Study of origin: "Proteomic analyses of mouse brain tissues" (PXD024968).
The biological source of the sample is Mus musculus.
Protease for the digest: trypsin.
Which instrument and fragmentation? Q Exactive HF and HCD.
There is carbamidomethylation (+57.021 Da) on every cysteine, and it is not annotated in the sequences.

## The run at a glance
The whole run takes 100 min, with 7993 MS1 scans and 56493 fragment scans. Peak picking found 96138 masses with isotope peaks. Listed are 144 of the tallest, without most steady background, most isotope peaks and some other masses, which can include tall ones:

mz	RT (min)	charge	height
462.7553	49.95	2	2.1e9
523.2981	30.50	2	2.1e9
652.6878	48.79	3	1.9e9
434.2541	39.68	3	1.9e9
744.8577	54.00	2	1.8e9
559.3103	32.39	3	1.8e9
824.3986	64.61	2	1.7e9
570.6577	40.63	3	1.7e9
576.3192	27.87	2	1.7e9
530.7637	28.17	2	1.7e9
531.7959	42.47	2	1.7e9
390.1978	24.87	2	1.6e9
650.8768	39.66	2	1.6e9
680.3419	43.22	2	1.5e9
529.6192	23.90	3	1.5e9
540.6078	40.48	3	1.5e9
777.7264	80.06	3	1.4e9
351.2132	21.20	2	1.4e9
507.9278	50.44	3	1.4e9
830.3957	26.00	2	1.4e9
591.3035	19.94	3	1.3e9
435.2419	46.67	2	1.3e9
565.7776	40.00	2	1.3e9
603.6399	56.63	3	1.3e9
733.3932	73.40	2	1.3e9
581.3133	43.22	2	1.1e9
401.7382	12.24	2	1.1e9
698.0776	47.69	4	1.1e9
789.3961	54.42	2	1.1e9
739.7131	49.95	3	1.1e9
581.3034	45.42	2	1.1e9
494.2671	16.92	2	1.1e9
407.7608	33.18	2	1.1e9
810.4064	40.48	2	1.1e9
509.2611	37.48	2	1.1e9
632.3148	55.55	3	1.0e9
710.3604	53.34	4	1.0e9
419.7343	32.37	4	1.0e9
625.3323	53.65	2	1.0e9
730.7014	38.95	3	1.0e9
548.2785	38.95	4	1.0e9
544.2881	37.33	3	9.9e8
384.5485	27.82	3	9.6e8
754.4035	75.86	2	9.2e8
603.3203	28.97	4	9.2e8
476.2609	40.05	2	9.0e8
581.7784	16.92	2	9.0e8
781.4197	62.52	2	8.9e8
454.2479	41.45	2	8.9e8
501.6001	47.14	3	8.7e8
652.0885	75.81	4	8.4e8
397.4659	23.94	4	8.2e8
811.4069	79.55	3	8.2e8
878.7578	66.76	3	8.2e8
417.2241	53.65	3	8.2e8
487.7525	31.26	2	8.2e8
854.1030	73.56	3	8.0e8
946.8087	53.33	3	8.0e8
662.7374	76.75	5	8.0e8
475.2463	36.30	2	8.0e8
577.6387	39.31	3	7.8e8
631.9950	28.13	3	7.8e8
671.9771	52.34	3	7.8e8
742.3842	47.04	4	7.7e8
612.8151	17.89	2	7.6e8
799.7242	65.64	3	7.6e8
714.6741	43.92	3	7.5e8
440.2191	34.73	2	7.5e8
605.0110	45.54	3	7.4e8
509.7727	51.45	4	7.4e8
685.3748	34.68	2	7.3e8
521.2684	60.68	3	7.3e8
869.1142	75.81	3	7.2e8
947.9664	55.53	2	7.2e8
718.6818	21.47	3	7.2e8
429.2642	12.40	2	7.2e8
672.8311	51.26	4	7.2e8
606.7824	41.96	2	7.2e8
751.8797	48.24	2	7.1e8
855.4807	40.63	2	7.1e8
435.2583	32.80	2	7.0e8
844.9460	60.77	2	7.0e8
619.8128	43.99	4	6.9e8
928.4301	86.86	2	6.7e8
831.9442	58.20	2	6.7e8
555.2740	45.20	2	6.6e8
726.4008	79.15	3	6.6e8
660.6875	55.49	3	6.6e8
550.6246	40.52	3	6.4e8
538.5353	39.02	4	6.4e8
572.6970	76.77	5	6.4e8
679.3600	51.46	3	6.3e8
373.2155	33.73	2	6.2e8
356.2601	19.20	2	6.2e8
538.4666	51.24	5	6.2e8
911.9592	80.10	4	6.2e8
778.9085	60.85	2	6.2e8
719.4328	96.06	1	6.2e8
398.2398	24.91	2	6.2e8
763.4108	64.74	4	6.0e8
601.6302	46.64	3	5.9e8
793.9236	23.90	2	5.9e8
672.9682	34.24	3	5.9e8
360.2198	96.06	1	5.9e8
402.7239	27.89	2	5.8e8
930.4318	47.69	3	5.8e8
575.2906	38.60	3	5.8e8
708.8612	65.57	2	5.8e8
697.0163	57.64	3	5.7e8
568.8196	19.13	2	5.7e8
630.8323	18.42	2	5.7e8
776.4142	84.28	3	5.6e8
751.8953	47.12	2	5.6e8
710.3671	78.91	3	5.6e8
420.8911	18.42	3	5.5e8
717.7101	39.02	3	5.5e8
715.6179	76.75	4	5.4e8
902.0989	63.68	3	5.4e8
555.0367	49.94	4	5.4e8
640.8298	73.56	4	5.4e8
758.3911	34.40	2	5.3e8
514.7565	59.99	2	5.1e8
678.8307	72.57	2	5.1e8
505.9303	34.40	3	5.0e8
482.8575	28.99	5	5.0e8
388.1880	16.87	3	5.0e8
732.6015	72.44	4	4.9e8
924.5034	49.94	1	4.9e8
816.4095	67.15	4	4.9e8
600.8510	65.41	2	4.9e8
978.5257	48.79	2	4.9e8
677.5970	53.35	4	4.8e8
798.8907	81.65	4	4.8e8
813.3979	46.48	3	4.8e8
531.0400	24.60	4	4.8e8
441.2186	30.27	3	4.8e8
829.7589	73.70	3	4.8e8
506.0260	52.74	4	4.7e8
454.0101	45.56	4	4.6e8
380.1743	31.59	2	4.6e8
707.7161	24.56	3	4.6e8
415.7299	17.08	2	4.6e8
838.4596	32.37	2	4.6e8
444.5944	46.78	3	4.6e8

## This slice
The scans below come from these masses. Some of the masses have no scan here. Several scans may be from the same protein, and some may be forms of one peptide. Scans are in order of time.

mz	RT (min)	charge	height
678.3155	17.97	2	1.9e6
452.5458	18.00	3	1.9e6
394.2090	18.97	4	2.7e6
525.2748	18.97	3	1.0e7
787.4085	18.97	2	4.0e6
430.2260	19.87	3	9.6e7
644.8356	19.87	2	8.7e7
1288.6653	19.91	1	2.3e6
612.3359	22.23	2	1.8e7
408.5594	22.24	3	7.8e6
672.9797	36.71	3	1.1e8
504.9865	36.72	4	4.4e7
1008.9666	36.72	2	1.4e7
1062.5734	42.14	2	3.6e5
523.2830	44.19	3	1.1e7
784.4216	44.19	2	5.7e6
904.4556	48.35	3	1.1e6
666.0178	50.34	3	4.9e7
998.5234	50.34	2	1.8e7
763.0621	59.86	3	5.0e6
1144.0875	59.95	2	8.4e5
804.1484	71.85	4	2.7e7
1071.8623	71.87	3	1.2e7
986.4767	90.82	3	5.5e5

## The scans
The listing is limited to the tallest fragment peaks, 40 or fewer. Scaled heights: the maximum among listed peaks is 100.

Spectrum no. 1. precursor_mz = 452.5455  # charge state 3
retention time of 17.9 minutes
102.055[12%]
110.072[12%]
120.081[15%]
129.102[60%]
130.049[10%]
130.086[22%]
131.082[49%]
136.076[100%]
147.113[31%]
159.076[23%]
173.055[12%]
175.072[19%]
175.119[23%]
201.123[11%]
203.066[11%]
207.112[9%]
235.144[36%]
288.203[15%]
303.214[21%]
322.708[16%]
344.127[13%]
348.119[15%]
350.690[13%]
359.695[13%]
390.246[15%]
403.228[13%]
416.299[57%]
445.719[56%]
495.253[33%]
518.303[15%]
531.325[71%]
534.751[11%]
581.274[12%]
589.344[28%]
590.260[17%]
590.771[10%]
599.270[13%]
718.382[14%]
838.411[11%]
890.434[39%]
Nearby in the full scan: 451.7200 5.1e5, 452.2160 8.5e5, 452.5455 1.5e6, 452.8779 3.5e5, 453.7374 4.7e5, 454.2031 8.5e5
Best candidate: SAETEKEMATMK
Est. probability: 0.90
Protein: Myosin-2 (Myh2, G3UW82) (or a close relative)
Interpreted peaks:
147.113 → y1
581.274 → y5
838.411 → y7
534.751 → y9²⁺
599.270 → y10²⁺
159.076 → b2
129.102 → y1-H2O
130.086 → y1-NH3
590.260 → y10-H2O²⁺
590.771 → y10-NH3²⁺
131.082 → a2
102.055 → E immonium

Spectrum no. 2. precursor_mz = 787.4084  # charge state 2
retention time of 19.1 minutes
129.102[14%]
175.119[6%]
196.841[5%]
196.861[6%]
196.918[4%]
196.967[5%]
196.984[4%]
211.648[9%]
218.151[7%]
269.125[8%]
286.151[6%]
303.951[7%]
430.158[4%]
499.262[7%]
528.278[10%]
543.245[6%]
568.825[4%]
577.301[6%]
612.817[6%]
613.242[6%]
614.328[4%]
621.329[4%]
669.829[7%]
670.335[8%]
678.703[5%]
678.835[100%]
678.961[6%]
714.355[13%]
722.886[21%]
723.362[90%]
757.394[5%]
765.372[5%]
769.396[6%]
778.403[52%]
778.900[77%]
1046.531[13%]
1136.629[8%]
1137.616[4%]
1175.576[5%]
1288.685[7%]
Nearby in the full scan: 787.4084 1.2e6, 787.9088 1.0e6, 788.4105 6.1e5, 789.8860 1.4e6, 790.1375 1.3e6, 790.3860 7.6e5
Best candidate: ERIEAQNRPFDAK
Est. probability: 0.99
Protein: Myosin-2 (Myh2, G3UW82)
Interpreted peaks:
218.151 → y2
577.301 → y5
1046.531 → y9
1175.576 → y10
722.886 → y12²⁺
286.151 → b2
528.278 → b4
499.262 → b8²⁺
621.329 → b10²⁺
678.835 → b11²⁺
714.355 → b12²⁺
129.102 → y1-H2O
269.125 → b2-NH3
612.817 → b10-NH3²⁺
669.829 → b11-H2O²⁺
778.403 → prec-H2O²⁺
778.900 → prec-NH3²⁺
670.335 → b11-H2O²⁺ isotope

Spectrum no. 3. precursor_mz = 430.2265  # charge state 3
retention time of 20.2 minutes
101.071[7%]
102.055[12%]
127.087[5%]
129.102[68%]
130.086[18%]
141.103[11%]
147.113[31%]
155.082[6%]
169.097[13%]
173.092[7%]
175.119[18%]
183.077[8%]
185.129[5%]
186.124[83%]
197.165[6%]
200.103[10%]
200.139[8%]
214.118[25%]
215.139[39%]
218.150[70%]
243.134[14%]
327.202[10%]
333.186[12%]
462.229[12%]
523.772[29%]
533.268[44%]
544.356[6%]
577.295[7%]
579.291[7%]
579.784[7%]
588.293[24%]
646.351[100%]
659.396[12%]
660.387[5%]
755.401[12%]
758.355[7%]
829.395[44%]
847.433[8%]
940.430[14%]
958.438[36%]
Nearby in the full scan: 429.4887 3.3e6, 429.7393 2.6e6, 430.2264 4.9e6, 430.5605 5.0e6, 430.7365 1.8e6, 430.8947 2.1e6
Relative to scan 2, this peptide measures about 285.14 Da lighter. The peaks in common include that scan's y2 and y5. Shifted by that mass: that scan's b4 to 243.134 (b2 here).
Best candidate: IEAQNRPFDAK
Est. probability: 0.99
Protein: Myosin-2 (Myh2, G3UW82)
Interpreted peaks:
147.113 → y1
218.150 → y2
577.295 → y5
847.433 → y7
523.772 → y9²⁺
588.293 → y10²⁺
243.134 → b2
129.102 → y1-H2O
130.086 → y1-NH3
200.139 → y2-H2O
579.291 → y10-H2O²⁺
579.784 → y10-NH3²⁺
215.139 → a2
101.071 → Q immonium
102.055 → E immonium

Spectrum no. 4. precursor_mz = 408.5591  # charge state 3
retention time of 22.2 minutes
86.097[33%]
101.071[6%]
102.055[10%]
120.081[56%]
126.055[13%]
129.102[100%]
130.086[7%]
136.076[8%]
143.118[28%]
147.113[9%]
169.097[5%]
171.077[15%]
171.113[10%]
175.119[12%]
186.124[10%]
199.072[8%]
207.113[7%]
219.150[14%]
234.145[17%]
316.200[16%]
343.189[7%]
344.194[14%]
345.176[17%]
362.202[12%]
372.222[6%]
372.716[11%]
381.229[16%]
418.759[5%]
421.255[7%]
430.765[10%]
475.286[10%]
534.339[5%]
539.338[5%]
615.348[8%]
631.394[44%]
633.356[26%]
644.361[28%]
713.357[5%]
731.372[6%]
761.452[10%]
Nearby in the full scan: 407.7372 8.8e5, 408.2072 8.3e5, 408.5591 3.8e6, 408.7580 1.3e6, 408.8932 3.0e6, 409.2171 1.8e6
Best candidate: ESFVKGTIQSK
Est. probability: 0.99
Protein: Myosin-2 (Myh2, G3UW82)
Interpreted peaks:
147.113 → y1
234.145 → y2
362.202 → y3
475.286 → y4
633.356 → y6
761.452 → y7
381.229 → y7²⁺
430.765 → y8²⁺
129.102 → y1-H2O
130.086 → y1-NH3
344.194 → y3-H2O
345.176 → y3-NH3
615.348 → y6-H2O
372.222 → y7-H2O²⁺
372.716 → y7-NH3²⁺
199.072 → b2-H2O
731.372 → b7-H2O
102.055 → a1
186.124 → int KG
86.097 → L/I immonium
101.071 → Q immonium
120.081 → F immonium

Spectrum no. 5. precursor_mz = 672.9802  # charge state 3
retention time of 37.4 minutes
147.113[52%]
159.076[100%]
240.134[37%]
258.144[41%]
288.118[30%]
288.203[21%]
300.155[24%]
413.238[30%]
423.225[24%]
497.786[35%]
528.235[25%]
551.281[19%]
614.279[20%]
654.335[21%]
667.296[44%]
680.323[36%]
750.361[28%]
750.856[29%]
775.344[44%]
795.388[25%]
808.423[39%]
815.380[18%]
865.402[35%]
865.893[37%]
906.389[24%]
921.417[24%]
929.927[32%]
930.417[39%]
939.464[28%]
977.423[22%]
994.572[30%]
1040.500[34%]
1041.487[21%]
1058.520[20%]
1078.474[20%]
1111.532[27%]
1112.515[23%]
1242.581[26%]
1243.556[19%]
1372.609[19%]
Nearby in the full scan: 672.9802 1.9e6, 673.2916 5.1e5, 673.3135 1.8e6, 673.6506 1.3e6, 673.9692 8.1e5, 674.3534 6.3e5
Relative to scan 1, the neutral mass is about 661.30 Da heavier. The peaks in common include scan 1's b2 and y1. Moved by the same mass, divided by the ion's charge: scan 1's y5 to 1242.581 (y10 here), y9²⁺ to 865.402 (y14²⁺ here), y10²⁺ to 929.927 (y15²⁺ here).
Best candidate: SAETEKEMATMKEEFQK
Est. probability: 0.99
Protein: Myosin-2 (Myh2, G3UW82) (or a close relative)
Interpreted peaks:
147.113 → y1
551.281 → y4
680.323 → y5
808.423 → y6
939.464 → y7
1040.500 → y8
1111.532 → y9
1242.581 → y10
750.361 → y12²⁺
865.402 → y14²⁺
929.927 → y15²⁺
159.076 → b2
288.118 → b3
775.344 → b7
906.389 → b8
977.423 → b9
1078.474 → b10
258.144 → y2-NH3
921.417 → y15-NH3²⁺
667.296 → prec-NH3³⁺

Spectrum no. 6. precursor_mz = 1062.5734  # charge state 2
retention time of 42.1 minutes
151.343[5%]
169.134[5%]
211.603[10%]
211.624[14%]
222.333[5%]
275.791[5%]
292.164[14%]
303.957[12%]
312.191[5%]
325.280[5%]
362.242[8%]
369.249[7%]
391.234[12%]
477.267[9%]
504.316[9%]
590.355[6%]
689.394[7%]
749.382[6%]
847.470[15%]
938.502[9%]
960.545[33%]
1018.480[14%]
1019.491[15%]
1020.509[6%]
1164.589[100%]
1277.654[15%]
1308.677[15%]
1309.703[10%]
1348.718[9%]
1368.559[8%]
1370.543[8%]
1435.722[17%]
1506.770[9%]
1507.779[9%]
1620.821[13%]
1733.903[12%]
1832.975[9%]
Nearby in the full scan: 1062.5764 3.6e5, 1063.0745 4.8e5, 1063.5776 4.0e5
Best candidate: YKVLNASAIPEGQYIDSKK
Est. probability: 0.99
Protein: Myosin-2 (Myh2, G3UW82)
Interpreted peaks:
362.242 → y3
477.267 → y4
590.355 → y5
938.502 → y8
1164.589 → y10
1277.654 → y11
1348.718 → y12
1435.722 → y13
1506.770 → y14
1620.821 → y15
1733.903 → y16
1832.975 → y17
292.164 → b2
391.234 → b3
504.316 → b4
689.394 → b6
847.470 → b8
960.545 → b9
1507.779 → y14 isotope

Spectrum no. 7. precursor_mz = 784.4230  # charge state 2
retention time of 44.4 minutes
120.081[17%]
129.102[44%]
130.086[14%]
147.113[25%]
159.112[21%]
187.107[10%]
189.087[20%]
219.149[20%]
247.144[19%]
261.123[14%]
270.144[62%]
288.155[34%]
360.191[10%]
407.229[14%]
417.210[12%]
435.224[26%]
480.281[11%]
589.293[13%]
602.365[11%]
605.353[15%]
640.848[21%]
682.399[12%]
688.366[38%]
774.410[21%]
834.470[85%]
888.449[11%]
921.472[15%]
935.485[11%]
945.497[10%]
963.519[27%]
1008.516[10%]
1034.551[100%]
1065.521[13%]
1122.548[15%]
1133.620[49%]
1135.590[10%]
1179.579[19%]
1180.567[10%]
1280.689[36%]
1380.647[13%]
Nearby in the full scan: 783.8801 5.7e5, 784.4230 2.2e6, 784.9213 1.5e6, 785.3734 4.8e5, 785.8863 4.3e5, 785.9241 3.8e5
Best candidate: TSVFVAEPKESFVK
Est. probability: 0.99
Protein: Myosin-2 (Myh2, G3UW82)
Interpreted peaks:
147.113 → y1
480.281 → y4
834.470 → y7
963.519 → y8
1034.551 → y9
1133.620 → y10
1280.689 → y11
640.848 → y11²⁺
189.087 → b2
288.155 → b3
435.224 → b4
129.102 → y1-H2O
130.086 → y1-NH3
945.497 → y8-H2O
270.144 → b3-H2O
417.210 → b4-H2O
407.229 → a4
219.149 → int VF-CO
247.144 → int VF
688.366 → int PKESFV
120.081 → F immonium
Probable second peptide in the scan: SVGGSGGGSFGDNLVTR (2+, m/z 783.88): b2 187.107, y5 602.365, y7 774.410, y8 921.472, y9 1008.516, y11 1122.548, y12 1179.579, y15 1380.647

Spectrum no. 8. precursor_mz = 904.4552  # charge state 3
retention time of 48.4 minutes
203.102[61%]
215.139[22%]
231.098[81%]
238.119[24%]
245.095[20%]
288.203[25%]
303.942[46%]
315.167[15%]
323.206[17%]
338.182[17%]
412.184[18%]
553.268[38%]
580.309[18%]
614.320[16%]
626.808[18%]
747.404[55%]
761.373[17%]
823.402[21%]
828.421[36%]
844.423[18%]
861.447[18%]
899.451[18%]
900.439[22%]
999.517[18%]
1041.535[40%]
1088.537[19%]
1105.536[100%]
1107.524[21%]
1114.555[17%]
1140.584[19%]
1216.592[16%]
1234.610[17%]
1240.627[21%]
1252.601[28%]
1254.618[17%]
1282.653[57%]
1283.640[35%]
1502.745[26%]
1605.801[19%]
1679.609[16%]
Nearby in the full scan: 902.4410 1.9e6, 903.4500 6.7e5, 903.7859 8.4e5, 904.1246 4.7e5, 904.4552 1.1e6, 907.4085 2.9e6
Best candidate: TEAGATLTVKEDQIFPM[Oxidation]NPPKYDK as its M+2 isotope
Est. probability: 0.80
Close rivals: TEAGATLTVKEDQIFP[Oxidation]MNPPKYDK as its M+2 isotope [0.10]
Protein: Myosin-2 (Myh2, G3UW82)
Interpreted peaks, assuming the first:
747.404 → y6
861.447 → y7
1105.536 → y9
553.268 → y9²⁺
1252.601 → y10
626.808 → y10²⁺
1140.584 → y19²⁺
231.098 → b2
844.423 → y7-NH3
1041.535 → y9-CH4SO
412.184 → b5-H2O
203.102 → a2
215.139 → int TL
245.095 → int PM[Oxidation]
323.206 → int PPK

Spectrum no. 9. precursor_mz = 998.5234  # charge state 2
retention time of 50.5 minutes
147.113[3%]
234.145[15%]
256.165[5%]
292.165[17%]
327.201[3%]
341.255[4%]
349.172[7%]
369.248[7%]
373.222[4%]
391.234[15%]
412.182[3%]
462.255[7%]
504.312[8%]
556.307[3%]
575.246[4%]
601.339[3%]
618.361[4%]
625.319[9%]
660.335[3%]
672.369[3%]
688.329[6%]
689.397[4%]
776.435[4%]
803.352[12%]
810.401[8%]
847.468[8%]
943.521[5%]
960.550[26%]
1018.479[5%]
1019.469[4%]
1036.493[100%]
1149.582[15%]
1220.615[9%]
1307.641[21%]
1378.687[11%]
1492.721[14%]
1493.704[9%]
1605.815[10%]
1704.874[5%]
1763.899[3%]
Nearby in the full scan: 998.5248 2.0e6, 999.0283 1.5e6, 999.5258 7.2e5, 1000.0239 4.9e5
Against scan 6, this peptide measures about 128.10 Da lighter. Shared peaks include scan 6's b2, b3, b4, b6, b8 and b9. Moved by the same mass: scan 6's y3 to 234.145 (y2 here), y4 to 349.172 (y3 here), y5 to 462.255 (y4 here), y8 to 810.401 (y7 here), y10 to 1036.493 (y9 here).
Best candidate: YKVLNASAIPEGQYIDSK
Est. probability: 0.99
Protein: Myosin-2 (Myh2, G3UW82)
Interpreted peaks:
147.113 → y1
234.145 → y2
349.172 → y3
462.255 → y4
625.319 → y5
810.401 → y7
1036.493 → y9
1149.582 → y10
1220.615 → y11
1307.641 → y12
1378.687 → y13
1492.721 → y14
1605.815 → y15
1704.874 → y16
292.165 → b2
391.234 → b3
504.312 → b4
618.361 → b5
689.397 → b6
776.435 → b7
847.468 → b8
960.550 → b9
1018.479 → y9-H2O
1019.469 → y9-NH3
373.222 → b3-H2O
601.339 → b5-NH3
672.369 → b6-NH3
943.521 → b9-NH3
327.201 → int VLN
341.255 → int KVL
412.182 → int PEGQ
575.246 → int PEGQY
688.329 → int PEGQYI

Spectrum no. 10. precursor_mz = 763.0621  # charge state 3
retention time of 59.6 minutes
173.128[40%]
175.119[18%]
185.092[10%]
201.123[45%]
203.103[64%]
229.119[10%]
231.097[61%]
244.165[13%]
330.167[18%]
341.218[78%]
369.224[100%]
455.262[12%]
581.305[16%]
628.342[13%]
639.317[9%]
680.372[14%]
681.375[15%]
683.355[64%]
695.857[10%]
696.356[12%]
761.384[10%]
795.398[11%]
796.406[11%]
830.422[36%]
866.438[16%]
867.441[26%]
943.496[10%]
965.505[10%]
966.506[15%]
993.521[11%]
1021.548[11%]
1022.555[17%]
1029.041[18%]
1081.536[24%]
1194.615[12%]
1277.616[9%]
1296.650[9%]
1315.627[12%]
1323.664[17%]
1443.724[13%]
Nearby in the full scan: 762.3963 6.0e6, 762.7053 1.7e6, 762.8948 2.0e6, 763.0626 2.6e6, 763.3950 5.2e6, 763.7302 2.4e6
Best candidate: TEAGATLTVKEDQIFPMNPPK
Est. probability: 0.99
Protein: Myosin-2 (Myh2, G3UW82)
Interpreted peaks:
244.165 → y2
341.218 → y3
455.262 → y4
683.355 → y6
830.422 → y7
1315.627 → y11
1443.724 → y12
993.521 → y18²⁺
1029.041 → y19²⁺
231.097 → b2
203.103 → a2
Probable second peptide in the scan: TVELDVADVPDPPR (2+, m/z 761.89): y1 175.119, b2 201.123, b3 330.167, y3 369.224, y5 581.305, y6 680.372, y7 795.398, y8 866.438, y9 965.505

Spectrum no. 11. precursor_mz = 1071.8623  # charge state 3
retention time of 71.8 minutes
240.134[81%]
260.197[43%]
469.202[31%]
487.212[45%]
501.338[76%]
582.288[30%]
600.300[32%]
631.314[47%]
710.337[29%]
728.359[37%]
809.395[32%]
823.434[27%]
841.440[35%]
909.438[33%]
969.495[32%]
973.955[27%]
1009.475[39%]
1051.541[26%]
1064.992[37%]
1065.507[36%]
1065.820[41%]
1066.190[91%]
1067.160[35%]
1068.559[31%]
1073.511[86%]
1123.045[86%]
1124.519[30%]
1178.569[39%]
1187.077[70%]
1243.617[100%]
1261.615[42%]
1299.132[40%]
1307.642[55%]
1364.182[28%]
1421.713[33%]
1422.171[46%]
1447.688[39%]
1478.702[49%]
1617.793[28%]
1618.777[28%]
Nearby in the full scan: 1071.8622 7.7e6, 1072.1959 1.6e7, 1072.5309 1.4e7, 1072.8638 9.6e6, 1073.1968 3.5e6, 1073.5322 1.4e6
Best candidate: EKNDLQLQVQAEAEGLADAEERCDQLIK
Est. probability: 0.99
Protein: Myosin-2 (Myh2, G3UW82)
Interpreted peaks:
260.197 → y2
501.338 → y4
1261.615 → y10
631.314 → y10²⁺
1447.688 → y12
1617.793 → y14
809.395 → y14²⁺
909.438 → y16²⁺
973.955 → y17²⁺
1009.475 → y18²⁺
1073.511 → y19²⁺
1123.045 → y20²⁺
1187.077 → y21²⁺
1243.617 → y22²⁺
1307.642 → y23²⁺
1364.182 → y24²⁺
1421.713 → y25²⁺
1478.702 → y26²⁺
487.212 → b4
600.300 → b5
728.359 → b6
841.440 → b7
969.495 → b8
1068.559 → b9
1064.992 → y19-NH3²⁺
1178.569 → y21-NH3²⁺
1299.132 → y23-NH3²⁺
240.134 → b2-H2O
469.202 → b4-H2O
582.288 → b5-H2O
710.337 → b6-H2O
823.434 → b7-H2O
1051.541 → b9-NH3
1066.190 → prec-NH3³⁺

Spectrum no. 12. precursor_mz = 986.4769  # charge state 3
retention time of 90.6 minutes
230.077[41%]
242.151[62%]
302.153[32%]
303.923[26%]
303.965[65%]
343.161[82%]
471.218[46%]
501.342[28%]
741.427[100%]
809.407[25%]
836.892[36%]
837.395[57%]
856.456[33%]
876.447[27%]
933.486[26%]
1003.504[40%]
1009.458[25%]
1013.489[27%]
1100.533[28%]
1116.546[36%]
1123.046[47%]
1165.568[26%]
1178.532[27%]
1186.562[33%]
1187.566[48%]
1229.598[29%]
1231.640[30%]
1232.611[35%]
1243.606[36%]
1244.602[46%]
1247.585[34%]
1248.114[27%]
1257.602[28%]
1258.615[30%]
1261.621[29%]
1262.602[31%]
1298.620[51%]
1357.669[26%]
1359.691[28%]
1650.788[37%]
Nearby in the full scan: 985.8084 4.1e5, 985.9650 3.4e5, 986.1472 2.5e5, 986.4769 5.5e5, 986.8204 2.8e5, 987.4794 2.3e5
Best candidate: NDLQLQ[Deamidated]VQAEAEGLADAEERCDQLIK
Est. probability: 0.35
Protein: Myosin-2 (Myh2, G3UW82), if the peptide is right
Interpreted peaks:
501.342 → y4
1261.621 → y10
809.407 → y14²⁺
1123.046 → y20²⁺
1187.566 → y21²⁺
230.077 → b2
343.161 → b3
471.218 → b4
1243.606 → y10-H2O
1244.602 → y10-NH3
242.151 → int GLA

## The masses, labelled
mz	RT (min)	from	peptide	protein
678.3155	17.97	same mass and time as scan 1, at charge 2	SAETEKEMATMK	Myh2 (or a close relative)
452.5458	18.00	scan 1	SAETEKEMATMK	Myh2 (or a close relative)
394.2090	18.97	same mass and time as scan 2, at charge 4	ERIEAQNRPFDAK	Myh2
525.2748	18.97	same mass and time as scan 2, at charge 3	ERIEAQNRPFDAK	Myh2
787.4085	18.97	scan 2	ERIEAQNRPFDAK	Myh2
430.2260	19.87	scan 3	IEAQNRPFDAK	Myh2
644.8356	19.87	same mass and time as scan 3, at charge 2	IEAQNRPFDAK	Myh2
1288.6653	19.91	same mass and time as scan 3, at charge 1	IEAQNRPFDAK	Myh2
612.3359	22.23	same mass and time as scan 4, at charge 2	ESFVKGTIQSK	Myh2
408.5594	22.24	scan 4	ESFVKGTIQSK	Myh2
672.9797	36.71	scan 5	SAETEKEMATMKEEFQK	Myh2 (or a close relative)
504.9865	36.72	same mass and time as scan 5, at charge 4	SAETEKEMATMKEEFQK	Myh2 (or a close relative)
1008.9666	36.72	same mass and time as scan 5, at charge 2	SAETEKEMATMKEEFQK	Myh2 (or a close relative)
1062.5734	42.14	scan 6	YKVLNASAIPEGQYIDSKK	Myh2
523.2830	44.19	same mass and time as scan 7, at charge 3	TSVFVAEPKESFVK	Myh2
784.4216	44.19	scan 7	TSVFVAEPKESFVK	Myh2
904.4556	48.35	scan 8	TEAGATLTVKEDQIFPM[Oxidation]NPPKYDK as its M+2 isotope (site uncertain)	Myh2
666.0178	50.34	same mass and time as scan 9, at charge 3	YKVLNASAIPEGQYIDSK	Myh2
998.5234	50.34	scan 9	YKVLNASAIPEGQYIDSK	Myh2
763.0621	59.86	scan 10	TEAGATLTVKEDQIFPMNPPK	Myh2
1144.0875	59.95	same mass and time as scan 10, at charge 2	TEAGATLTVKEDQIFPMNPPK	Myh2
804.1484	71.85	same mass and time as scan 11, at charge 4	EKNDLQLQVQAEAEGLADAEERCDQLIK	Myh2
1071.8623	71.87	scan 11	EKNDLQLQVQAEAEGLADAEERCDQLIK	Myh2
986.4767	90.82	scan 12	NDLQLQ[Deamidated]VQAEAEGLADAEERCDQLIK (only a guess)	Myh2, if the peptide is right

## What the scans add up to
- Scans 1, 2, 3, 4, 5, 6, 7, 8, 9, 10 and 11: 11 peptides of Myosin-2 (Myh2, G3UW82). These scans cover residues 23-55, 64-87, 729-747, 849-865 and 890-917 of its 1942 residues. 2 of the peptides could also come from a close relative. Scan 12 may belong here too.